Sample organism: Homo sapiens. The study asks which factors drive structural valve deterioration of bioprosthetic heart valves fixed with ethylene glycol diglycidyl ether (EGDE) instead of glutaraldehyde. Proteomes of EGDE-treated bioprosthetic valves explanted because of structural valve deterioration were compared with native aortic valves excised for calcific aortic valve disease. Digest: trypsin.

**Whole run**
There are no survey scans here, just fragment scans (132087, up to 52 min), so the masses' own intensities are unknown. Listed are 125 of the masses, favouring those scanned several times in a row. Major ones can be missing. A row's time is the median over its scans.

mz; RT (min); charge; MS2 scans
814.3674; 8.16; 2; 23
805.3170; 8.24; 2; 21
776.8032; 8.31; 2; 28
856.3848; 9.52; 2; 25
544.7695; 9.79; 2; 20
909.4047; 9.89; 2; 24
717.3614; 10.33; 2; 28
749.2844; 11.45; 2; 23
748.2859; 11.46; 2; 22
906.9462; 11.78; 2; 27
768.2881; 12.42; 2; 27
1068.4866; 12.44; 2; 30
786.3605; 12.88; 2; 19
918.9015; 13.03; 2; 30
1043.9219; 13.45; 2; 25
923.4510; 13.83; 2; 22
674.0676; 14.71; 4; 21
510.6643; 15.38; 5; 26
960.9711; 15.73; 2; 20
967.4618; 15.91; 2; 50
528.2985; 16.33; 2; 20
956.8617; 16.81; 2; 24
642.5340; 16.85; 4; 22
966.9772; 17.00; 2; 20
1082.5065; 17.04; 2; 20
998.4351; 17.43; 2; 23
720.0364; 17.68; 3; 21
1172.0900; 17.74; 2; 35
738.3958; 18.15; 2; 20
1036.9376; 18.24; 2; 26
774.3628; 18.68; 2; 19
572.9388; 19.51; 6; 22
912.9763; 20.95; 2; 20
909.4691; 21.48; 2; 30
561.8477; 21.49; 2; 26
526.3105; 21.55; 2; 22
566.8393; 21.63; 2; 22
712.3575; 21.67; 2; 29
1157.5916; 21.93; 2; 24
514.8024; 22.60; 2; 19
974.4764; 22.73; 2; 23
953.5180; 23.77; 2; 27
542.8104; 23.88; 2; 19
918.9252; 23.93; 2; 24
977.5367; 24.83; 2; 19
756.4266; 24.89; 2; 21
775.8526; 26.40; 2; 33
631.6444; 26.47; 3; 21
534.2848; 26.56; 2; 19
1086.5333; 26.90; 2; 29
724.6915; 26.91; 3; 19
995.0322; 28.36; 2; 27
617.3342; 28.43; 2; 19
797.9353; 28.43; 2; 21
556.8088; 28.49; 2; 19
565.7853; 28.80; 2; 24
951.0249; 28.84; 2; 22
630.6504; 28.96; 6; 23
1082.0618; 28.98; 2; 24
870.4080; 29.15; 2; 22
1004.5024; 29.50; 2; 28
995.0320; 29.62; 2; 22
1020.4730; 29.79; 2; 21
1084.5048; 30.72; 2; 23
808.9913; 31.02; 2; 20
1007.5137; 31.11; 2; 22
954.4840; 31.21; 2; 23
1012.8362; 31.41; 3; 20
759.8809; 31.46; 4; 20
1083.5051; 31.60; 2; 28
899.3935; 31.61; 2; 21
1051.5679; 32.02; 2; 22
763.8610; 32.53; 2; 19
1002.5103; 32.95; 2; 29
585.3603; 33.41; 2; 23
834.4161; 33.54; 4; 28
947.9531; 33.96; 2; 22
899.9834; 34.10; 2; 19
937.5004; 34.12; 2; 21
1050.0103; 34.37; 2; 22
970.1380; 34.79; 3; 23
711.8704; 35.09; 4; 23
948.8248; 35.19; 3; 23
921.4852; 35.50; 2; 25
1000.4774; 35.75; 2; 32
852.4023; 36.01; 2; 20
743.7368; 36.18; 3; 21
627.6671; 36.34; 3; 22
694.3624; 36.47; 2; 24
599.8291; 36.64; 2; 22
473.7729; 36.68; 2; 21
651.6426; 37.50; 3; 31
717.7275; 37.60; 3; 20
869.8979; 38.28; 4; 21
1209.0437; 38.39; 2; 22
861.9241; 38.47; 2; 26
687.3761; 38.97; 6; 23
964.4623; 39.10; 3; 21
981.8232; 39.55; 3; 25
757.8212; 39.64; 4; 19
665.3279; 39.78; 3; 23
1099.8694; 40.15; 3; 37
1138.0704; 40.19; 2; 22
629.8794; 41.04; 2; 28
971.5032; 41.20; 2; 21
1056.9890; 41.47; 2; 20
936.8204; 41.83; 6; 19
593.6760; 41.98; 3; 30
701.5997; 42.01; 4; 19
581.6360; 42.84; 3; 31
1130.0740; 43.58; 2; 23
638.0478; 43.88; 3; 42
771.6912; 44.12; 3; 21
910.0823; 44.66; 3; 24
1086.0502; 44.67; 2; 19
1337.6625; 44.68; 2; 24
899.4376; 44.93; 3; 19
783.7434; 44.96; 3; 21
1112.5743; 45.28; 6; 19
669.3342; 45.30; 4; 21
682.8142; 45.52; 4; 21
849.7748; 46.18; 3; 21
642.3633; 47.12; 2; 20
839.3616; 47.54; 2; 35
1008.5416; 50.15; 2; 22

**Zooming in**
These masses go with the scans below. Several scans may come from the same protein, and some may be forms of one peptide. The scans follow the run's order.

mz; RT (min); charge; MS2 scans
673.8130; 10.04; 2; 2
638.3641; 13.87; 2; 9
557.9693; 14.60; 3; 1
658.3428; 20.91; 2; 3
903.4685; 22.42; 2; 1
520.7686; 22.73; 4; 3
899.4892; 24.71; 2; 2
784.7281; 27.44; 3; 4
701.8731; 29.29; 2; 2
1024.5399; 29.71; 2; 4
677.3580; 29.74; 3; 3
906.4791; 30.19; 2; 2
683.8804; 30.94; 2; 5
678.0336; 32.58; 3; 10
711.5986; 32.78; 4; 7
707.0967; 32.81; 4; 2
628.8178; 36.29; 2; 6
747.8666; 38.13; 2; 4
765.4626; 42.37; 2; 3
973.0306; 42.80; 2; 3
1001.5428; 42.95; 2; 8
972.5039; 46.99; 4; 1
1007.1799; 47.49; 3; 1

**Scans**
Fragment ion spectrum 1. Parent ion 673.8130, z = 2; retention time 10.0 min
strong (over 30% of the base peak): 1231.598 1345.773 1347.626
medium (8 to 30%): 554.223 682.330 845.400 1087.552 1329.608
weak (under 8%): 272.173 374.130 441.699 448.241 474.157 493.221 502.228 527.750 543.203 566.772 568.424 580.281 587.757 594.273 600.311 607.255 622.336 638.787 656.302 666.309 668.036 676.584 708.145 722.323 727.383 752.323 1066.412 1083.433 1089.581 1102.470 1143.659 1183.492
Assignments:
  448.241 y4
  682.330 y6 +YA
  845.400 y7 +Y
  1087.552 y9 +NK
  1231.598 y11 +GS
  374.130 b4
  502.228 b5 +K
  1083.433 b10-H2O
  1183.492 b11-NH3
ID: DGSNKYYADSVK (0.99)

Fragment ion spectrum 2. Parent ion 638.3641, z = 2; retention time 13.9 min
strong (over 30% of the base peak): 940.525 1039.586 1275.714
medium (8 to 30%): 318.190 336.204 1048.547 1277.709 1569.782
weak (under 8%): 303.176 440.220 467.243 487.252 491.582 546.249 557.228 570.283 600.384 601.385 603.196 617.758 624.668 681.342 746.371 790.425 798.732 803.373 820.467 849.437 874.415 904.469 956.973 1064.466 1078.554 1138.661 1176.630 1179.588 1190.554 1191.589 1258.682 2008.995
Assignments:
  303.176 y2 +QR
  600.384 y5 +VVV
  940.525 y8 +PNE
  1039.586 y9 +V
  1138.661 y10 +V
  336.204 b3 +HVV
  318.190 b3-H2O
  1275.714 parent
ID: HVVPNEVVVQR (0.99)

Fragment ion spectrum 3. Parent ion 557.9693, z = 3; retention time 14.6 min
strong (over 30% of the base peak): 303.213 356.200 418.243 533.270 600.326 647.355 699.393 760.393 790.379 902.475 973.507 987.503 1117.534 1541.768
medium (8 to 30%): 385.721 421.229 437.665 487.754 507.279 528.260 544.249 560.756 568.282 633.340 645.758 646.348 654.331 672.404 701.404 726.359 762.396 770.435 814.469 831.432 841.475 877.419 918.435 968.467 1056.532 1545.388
Assignments:
  303.213 y2 +KR
  418.243 y3 +D
  533.270 y4 +D
  646.348 y5 +I
  760.393 y6 +N
  831.432 y7 +A
  902.475 y8 +A
  973.507 y9 +A
  356.200 b3 +RAQ
  600.326 b5 +PF
  699.393 b6 +V
  770.435 b7 +A
  385.721 b7²⁺
  841.475 b8 +A
ID: RAQPFVAAANIDDKR (0.99)

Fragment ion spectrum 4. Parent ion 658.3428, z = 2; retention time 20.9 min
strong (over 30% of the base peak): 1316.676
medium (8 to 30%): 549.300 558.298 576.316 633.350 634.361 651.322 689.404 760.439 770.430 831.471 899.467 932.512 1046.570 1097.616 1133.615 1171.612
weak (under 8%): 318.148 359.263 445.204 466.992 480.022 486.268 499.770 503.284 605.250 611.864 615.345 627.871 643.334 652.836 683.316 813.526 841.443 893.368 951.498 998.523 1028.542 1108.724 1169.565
Assignments:
  633.350 y5
  770.430 y6 +H
  899.467 y7 +E
  998.523 y8 +V
  499.770 y8²⁺
  1097.616 y9 +V
  549.300 y9²⁺
  318.148 b3 +SMV
  683.316 b6 +VEH
  1169.565 b10
  615.345 y5-H2O
ID: SMVVEHPEFLK (0.99)

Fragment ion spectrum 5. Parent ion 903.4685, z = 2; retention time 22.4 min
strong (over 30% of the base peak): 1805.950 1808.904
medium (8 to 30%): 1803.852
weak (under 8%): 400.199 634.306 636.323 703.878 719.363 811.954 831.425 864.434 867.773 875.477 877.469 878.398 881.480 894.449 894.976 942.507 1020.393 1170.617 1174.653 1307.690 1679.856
Assignments:
  942.507 y9
  1170.617 y11 +LD
  1307.690 y12 +H
  703.878 y13²⁺ +V
  400.199 b3 +NVW
  636.323 b5 +VH
  864.434 b7 +LD
  894.976 parent-NH3²⁺
  1805.950 parent
ID: NVWVHLDGPGVTRPMK (0.90)

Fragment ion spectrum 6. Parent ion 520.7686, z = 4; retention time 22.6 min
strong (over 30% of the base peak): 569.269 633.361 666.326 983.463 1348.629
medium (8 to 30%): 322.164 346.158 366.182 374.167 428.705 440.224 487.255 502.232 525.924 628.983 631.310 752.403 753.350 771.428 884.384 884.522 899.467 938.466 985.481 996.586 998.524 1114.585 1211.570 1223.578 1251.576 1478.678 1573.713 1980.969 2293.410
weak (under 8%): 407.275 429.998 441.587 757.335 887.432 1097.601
Assignments:
  633.361 y5
  899.467 y7 +EH
  998.524 y8 +V
  1097.601 y9 +V
  1980.969 y17
  983.463 b9
  752.403 y6-H2O
  440.224 int(ARPN[Deamidated])
  487.255 int(PEFL)
  666.326 int(PEARPN[Deamidated])
ID: VPEARPN[Deamidated]SMVVEHPEFLK (0.40)

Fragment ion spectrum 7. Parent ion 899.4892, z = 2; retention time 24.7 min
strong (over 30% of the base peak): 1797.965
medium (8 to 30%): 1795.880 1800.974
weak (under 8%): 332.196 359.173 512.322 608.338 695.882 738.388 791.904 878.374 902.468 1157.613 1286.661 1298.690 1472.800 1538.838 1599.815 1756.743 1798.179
Assignments:
  608.338 y6
  1157.613 y11
  1286.661 y12 +E
  1599.815 y15 +QGK
  512.322 b5
  695.882 b13²⁺
  791.904 y15-NH3²⁺
  1797.965 parent
ID: VVQGKEPAHLMSLFGGK (0.90)

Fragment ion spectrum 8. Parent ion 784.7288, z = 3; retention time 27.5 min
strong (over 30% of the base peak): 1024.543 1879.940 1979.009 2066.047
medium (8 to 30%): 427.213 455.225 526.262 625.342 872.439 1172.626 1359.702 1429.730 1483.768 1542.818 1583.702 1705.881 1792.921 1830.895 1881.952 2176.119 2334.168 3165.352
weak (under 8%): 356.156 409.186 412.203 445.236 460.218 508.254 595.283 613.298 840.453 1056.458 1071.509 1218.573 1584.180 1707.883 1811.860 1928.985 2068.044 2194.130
Assignments:
  625.342 y6
  1172.626 y10
  1429.730 y12 +AW
  1542.818 y13 +L
  1705.881 y14 +Y
  1792.921 y15 +S
  1879.940 y16 +S
  1979.009 y17 +V
  2066.047 y18 +S
  2194.130 y19 +Q
  2176.119 y19-H2O
  356.156 b4-H2O
  455.225 b5-H2O
ID: ASQSVSSYLAWYQQKPGQAPR (0.99)

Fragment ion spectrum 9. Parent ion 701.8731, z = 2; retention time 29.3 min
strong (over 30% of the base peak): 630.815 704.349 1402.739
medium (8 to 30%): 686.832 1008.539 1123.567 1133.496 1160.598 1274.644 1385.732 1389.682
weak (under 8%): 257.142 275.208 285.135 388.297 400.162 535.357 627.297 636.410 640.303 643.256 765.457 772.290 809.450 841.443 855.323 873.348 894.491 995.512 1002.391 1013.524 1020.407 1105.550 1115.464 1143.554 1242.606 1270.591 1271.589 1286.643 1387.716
Assignments:
  841.443 y7
  1013.524 y9 +AT
  1160.598 y10 +F
  1274.644 y11 +N
  1143.554 b10
  995.512 y9-H2O
  1402.739 parent
ID: KNFATSLYSMIK (0.90)

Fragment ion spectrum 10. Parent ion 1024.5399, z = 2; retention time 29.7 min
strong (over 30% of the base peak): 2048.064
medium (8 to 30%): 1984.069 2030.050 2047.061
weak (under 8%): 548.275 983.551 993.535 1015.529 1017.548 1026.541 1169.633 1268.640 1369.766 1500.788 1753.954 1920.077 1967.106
Assignments:
  1169.633 y10
  1500.788 y13 +MSL
  548.275 b5
  1268.640 b12
  1015.529 parent-H2O²⁺
  2048.064 parent
ID: EPAHLMSLFGGKPM[Oxidation]IIYK (0.60)

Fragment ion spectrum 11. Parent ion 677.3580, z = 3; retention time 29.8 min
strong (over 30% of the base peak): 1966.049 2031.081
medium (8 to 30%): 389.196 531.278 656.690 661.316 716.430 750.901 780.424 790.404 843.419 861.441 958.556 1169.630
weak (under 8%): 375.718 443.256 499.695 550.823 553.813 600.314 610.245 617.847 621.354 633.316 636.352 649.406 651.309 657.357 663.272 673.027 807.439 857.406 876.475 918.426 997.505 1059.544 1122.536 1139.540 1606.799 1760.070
Assignments:
  780.424 y6
  1169.630 y10
  750.901 y13²⁺ +MSL
  807.439 y14²⁺ +L
  661.316 b6
  861.441 b8 +SL
  1122.536 b11 +FGG
  716.430 y6-CH4SO
  843.419 b8-H2O
  633.316 a6
ID: [Glu->pyro-Glu]-EPAHLMSLFGGKPM[Oxidation]IIYK (0.25) / [Glu->pyro-Glu]-EPAHLMSLFGGKP[Oxidation]MIIYK (0.05)
The peaks do not settle the modification site.

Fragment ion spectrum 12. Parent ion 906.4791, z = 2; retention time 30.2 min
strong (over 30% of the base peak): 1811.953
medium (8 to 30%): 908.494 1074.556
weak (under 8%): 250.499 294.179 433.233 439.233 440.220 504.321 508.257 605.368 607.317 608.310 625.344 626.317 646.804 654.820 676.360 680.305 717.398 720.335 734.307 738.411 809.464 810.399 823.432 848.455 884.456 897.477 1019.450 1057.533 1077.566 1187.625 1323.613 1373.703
Assignments:
  294.179 y2 +FK
  504.321 y4 +PL
  605.368 y5 +T
  848.455 y8 +GGE
  1074.556 y10 +PE
  1187.625 y11 +L
  738.411 b7
  1057.533 y10-NH3
  439.233 b4-H2O
  440.220 b4-NH3
  508.257 b5-H2O
  607.317 b6-H2O
  608.310 b6-NH3
  897.477 parent-H2O²⁺
  1811.953 parent
ID: QTQVS[Dehydrated]VLPEGGETPLFK (0.30) / QT[Dehydrated]QVSVLPEGGETPLFK (0.10)
The peaks do not settle the modification site.

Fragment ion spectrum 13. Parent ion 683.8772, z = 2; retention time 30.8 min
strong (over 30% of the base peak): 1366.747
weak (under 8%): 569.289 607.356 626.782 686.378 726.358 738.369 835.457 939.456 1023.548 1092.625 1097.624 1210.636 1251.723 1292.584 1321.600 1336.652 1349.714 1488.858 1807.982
Assignments:
  607.356 y5
  835.457 y7 +VE
  1251.723 y10 +LFR
  1366.747 parent
ID: DLFRVEYVIGR (0.90)

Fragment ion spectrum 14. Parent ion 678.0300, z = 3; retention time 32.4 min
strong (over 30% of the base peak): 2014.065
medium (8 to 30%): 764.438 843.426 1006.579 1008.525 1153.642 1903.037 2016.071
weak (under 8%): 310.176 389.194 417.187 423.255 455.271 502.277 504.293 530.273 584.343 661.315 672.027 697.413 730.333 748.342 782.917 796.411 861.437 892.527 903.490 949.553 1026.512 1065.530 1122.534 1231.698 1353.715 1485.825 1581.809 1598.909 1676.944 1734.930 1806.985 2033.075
Assignments:
  310.176 y2 +YK
  423.255 y3 +I
  764.438 y6 +PMI
  892.527 y7 +K
  949.553 y8 +G
  1006.579 y9 +G
  1153.642 y10 +F
  1734.930 y15
  903.490 y16²⁺ +A
  1903.037 y17 +P
  1026.512 b9
  417.187 b4-H2O
  530.273 b5-H2O
  661.315 b6-H2O
  748.342 b7-H2O
  861.437 b8-H2O
  1065.530 b10-H2O
  1122.534 b11-H2O
  796.411 b15-H2O²⁺
  672.027 parent-H2O³⁺
  455.271 int(PMII)
ID: EPAHLMSLFGGKPMIIYK (0.99)

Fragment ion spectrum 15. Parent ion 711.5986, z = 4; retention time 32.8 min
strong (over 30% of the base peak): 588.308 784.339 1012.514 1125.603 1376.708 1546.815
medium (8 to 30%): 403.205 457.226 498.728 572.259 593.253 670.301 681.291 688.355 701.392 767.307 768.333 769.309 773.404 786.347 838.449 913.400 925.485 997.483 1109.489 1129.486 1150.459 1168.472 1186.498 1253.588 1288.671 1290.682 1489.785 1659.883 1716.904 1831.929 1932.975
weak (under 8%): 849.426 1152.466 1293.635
Assignments:
  588.308 y5
  701.392 y6 +I
  838.449 y7 +H
  925.485 y8 +S
  1012.514 y9 +S
  1125.603 y10 +L
  1288.671 y11 +Y
  688.355 y12²⁺ +S
  773.404 y14²⁺ +GL
  457.226 b3 +NWR
  572.259 b4 +D
  784.339 b6 +PD
  593.253 b10²⁺
  767.307 b6-NH3
  1168.472 b10-NH3
ID: NWRDPDQTDGLGLSYLSSHIANVER (0.99)

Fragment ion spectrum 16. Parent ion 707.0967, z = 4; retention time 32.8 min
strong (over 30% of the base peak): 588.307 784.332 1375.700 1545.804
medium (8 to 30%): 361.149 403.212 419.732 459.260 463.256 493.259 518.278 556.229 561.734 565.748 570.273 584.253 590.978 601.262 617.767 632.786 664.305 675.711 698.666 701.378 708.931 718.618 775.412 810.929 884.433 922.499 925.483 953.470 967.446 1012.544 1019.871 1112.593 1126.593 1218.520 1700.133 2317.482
Assignments:
  588.307 y5
  419.732 y7²⁺ +HI
  925.483 y8 +S
  1375.700 y12
  1545.804 y14 +GL
  784.332 b6
  584.253 b10²⁺
  884.433 b24³⁺
ID: NWRDPDQT[Dehydrated]DGLGLSYLSSHIANVER (0.20) / NWRDPDQTD[Dehydrated]GLGLSYLSSHIANVER (0.15)
The peaks do not settle the modification site.

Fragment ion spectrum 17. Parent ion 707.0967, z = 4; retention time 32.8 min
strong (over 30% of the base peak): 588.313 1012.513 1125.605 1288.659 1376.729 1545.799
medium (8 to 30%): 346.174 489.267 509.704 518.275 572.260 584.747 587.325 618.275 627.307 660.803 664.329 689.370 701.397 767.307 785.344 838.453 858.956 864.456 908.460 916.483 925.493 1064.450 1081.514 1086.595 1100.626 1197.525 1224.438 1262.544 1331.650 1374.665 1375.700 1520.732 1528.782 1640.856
Assignments:
  588.313 y5
  701.397 y6 +I
  838.453 y7 +H
  925.493 y8 +S
  1012.513 y9 +S
  1125.605 y10 +L
  1288.659 y11 +Y
  1375.700 y12 +S
  1545.799 y14 +GL
  572.260 b4
  908.460 y8-NH3
  1528.782 y14-NH3
  1640.856 y15-H2O
  767.307 b6-NH3
  1262.544 b11-H2O
ID: NWRDPDQT[Dehydrated]DGLGLSYLSSHIANVER (0.20) / NWRDPDQTD[Dehydrated]GLGLSYLSSHIANVER (0.10) / NWRDPD[Dehydrated]QTDGLGLSYLSSHIANVER (0.05)
The peaks do not settle the modification site.

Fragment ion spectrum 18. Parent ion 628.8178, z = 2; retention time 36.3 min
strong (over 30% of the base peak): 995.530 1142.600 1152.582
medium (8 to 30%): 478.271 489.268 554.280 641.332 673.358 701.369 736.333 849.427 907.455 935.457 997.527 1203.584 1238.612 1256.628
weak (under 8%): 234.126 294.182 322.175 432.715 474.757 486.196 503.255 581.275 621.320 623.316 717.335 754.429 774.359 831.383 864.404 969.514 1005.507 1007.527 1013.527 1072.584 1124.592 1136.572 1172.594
Assignments:
  478.271 y4
  641.332 y5 +Y
  754.429 y6 +L
  995.530 y9 +AT[Dehydrated]S
  1142.600 y10 +F
  623.316 y5-H2O
  907.455 y8-NH3
  489.268 y9-H2O²⁺
  1124.592 y10-H2O
  486.196 b5-NH3
  234.126 a2
ID: NFAT[Dehydrated]SLYSMIK (0.50) / NFATS[Dehydrated]LYSMIK (0.35)
The peaks do not settle the modification site.

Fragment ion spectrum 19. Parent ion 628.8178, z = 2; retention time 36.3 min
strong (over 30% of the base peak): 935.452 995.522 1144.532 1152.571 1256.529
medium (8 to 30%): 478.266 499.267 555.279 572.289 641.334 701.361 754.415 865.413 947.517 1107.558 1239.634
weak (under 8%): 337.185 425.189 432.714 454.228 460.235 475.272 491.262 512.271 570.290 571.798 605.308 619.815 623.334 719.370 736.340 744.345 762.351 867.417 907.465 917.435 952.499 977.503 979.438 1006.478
Assignments:
  478.266 y4
  641.334 y5 +Y
  754.415 y6 +L
  995.522 y9 +AT[Dehydrated]S
  571.798 y10²⁺ +F
  907.465 y8-NH3
  454.228 y8-NH3²⁺
  977.503 y9-H2O
  762.351 b7-NH3
  979.438 b9-H2O
  619.815 parent-H2O²⁺
ID: NFAT[Dehydrated]SLYSMIK (0.50) / NFATS[Dehydrated]LYSMIK (0.35)
The peaks do not settle the modification site.

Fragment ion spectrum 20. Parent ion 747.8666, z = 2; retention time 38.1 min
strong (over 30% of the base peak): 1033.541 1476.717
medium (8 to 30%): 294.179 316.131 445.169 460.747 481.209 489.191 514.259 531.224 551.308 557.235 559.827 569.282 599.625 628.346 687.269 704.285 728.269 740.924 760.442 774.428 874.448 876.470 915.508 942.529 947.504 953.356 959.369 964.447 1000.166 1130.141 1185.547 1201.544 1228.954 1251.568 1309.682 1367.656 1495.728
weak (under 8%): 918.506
Assignments:
  294.179 y2 +FK
  514.259 y4 +GY
  774.428 y6 +FL
  1033.541 y9 +SAT
  1201.544 b11
  316.131 b3-NH3
  445.169 b4-NH3
  531.224 b5-H2O
  704.285 b7-NH3
  964.447 b9-NH3
ID: QGFESATFLGYFK (0.80)

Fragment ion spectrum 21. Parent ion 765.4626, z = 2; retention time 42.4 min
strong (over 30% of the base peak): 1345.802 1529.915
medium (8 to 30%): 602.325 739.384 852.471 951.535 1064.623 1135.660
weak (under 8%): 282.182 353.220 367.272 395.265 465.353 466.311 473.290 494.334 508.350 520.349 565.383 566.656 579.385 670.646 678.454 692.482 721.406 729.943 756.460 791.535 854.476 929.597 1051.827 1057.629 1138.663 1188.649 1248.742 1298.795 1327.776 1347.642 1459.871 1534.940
Assignments:
  473.290 y5
  602.325 y6 +E
  739.384 y7 +H
  852.471 y8 +L
  951.535 y9 +V
  1064.623 y10 +L
  1135.660 y11 +A
  1248.742 y12 +L
  1345.802 y13 +P
  729.943 y14²⁺ +L
  282.182 b3 +ALP
  395.265 b4 +L
  579.385 b6 +AL
  678.454 b7 +V
  791.535 b8 +L
  1057.629 b10 +HE
  1298.795 b13 +LGA
  1327.776 y13-H2O
  367.272 a4
  756.460 parent-H2O²⁺
  1529.915 parent
  494.334 int(PLALV)
ID: ALPLALVLHELGAGR (0.99)

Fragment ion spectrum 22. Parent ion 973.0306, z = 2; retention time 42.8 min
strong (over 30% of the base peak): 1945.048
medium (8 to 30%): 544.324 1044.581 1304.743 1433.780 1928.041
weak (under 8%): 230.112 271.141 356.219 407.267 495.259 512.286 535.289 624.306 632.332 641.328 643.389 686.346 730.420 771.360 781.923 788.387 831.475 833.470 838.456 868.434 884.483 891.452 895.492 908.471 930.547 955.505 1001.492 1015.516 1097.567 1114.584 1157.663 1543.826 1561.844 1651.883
Assignments:
  407.267 y3 +LFK
  544.324 y4 +H
  643.389 y5 +V
  730.420 y6 +S
  831.475 y7 +T
  930.547 y8 +V
  1044.581 y9 +N
  1157.663 y10 +L
  1304.743 y11 +F
  1433.780 y12 +E
  1561.844 y13 +Q
  271.141 b3 +GVN
  512.286 b5 +LQ
  641.328 b6 +E
  788.387 b7 +F
  1015.516 b9 +LN
  1114.584 b10 +V
  1651.883 b15
  1543.826 y13-H2O
  495.259 b5-NH3
  624.306 b6-NH3
  771.360 b7-NH3
  1097.567 b10-NH3
  891.452 b16-NH3²⁺
  1945.048 parent
ID: GVNLQEFLNVTSVHLFK (0.99)

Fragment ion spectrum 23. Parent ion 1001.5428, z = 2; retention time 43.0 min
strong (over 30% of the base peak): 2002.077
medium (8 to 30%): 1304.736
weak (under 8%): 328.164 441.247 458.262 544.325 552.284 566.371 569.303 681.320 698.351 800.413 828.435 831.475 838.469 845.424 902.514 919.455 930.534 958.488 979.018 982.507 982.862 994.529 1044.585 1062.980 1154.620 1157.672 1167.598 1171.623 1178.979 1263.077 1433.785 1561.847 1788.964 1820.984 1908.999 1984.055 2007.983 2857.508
Relative to scan 22, the neutral mass is about 57.02 Da heavier. The peaks in common include that scan's y4, y7, y8, y9, y10, y11, y12 and y13. Shifted by that mass: scan 22's b3 to 328.164, b5 to 569.303, b6 to 698.351, b7 to 845.424, b10 to 1171.623.
Assignments:
  544.325 y4
  831.475 y7 +TSV
  930.534 y8 +V
  1044.585 y9 +N
  1157.672 y10 +L
  1304.736 y11 +F
  1433.785 y12 +E
  1561.847 y13 +Q
  1788.964 y15 +NL
  328.164 b3 +[Carbamidomethyl]-GVN
  441.247 b4 +L
  569.303 b5 +Q
  698.351 b6 +E
  845.424 b7 +F
  958.488 b8 +L
  1171.623 b10 +NV
  552.284 b5-NH3
  681.320 b6-NH3
  2002.077 parent
ID: [Carbamidomethyl]-GVNLQEFLNVTSVHLFK (0.70)

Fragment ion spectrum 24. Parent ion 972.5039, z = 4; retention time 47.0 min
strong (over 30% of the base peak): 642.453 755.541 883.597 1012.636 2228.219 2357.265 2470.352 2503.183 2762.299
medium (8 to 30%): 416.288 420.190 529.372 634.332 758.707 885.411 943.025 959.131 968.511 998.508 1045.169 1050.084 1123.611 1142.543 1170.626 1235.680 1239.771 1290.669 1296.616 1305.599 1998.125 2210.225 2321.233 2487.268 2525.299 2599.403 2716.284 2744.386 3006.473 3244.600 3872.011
Assignments:
  416.288 y4
  529.372 y5 +L
  642.453 y6 +L
  755.541 y7 +L
  883.597 y8 +Q
  1012.636 y9 +E
  1239.771 y11 +NL
  943.025 y17²⁺
  1998.125 y18 +I
  1050.084 y19²⁺ +T
  2228.219 y20 +E
  2357.265 y21 +E
  2470.352 y22 +I
  1235.680 y22²⁺
  885.411 b7
  998.508 b8 +I
  1142.543 b10 +SG
  758.707 b19³⁺
  2762.299 b24
  959.131 b25³⁺ +L
  2210.225 y20-H2O
  1170.626 y21-NH3²⁺
  420.190 int(SGFQ)
ID: VFDKYMTISGFQIEETIDRETSGNLEQLLLAVVK (0.90)

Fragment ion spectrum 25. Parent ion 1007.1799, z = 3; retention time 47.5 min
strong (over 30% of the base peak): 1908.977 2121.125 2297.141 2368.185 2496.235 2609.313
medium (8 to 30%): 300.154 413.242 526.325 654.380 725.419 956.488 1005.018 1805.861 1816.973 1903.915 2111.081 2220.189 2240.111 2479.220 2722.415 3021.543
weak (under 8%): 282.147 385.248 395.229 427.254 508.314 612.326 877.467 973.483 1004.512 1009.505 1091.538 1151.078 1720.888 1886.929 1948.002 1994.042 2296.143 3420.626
Assignments: no assignments
ID: unknown

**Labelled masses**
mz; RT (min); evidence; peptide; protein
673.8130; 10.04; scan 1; DGSNKYYADSVK; IGHV3-30-5 (or a close relative)
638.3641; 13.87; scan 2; HVVPNEVVVQR; GSN
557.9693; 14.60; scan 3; RAQPFVAAANIDDKR; PDLIM3 (or a close relative)
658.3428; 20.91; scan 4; SMVVEHPEFLK; GSN
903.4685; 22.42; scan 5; NVWVHLDGPGVTRPMK; F13A1
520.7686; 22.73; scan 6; VPEARPN[Deamidated]SMVVEHPEFLK (only a guess); GSN, if the peptide is right
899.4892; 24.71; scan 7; VVQGKEPAHLMSLFGGK; GSN
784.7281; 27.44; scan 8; ASQSVSSYLAWYQQKPGQAPR; IGKV3-11 (or a close relative)
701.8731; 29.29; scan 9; KNFATSLYSMIK; ANXA5
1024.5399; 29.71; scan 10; EPAHLMSLFGGKPM[Oxidation]IIYK (uncertain); GSN, if the peptide is right
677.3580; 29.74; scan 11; [Glu->pyro-Glu]-EPAHLMSLFGGKPM[Oxidation]IIYK (only a guess); GSN, if the peptide is right
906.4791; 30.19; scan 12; QTQVS[Dehydrated]VLPEGGETPLFK (only a guess); GSN, if the peptide is right
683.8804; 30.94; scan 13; DLFRVEYVIGR; F13A1
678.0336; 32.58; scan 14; EPAHLMSLFGGKPMIIYK; GSN
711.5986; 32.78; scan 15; NWRDPDQTDGLGLSYLSSHIANVER; GSN
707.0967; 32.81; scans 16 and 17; NWRDPDQT[Dehydrated]DGLGLSYLSSHIANVER (only a guess); GSN, if the peptide is right
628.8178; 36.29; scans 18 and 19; NFAT[Dehydrated]SLYSMIK (site uncertain); ANXA5
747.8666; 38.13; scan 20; QGFESATFLGYFK (uncertain); GSN, if the peptide is right
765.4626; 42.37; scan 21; ALPLALVLHELGAGR; TYMP
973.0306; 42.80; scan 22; GVNLQEFLNVTSVHLFK; F13A1
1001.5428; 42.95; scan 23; [Carbamidomethyl]-GVNLQEFLNVTSVHLFK (uncertain); F13A1, if the peptide is right
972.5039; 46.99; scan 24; VFDKYMTISGFQIEETIDRETSGNLEQLLLAVVK; ANXA5
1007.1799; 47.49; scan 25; not assigned; -

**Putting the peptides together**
- Scans 2, 4, 7, 14 and 15: 5 peptides of Gelsolin (GSN, P06396). These scans cover residues 51-61, 178-188, 395-419 and 526-548 of its 782 residues. Scans 6, 10, 11, 12, 16, 17 and 20 may belong here too.
- Scans 5, 13 and 22: 3 peptides of Coagulation factor XIII A chain (F13A1, P00488). These scans cover residues 39-55, 98-108 and 663-678 of its 732 residues. Scan 23 may belong here too.
- Scans 9, 18, 19 and 24: 3 peptides of Annexin A5 (ANXA5, P08758). These scans cover residues 209-242 and 290-301 of its 320 residues.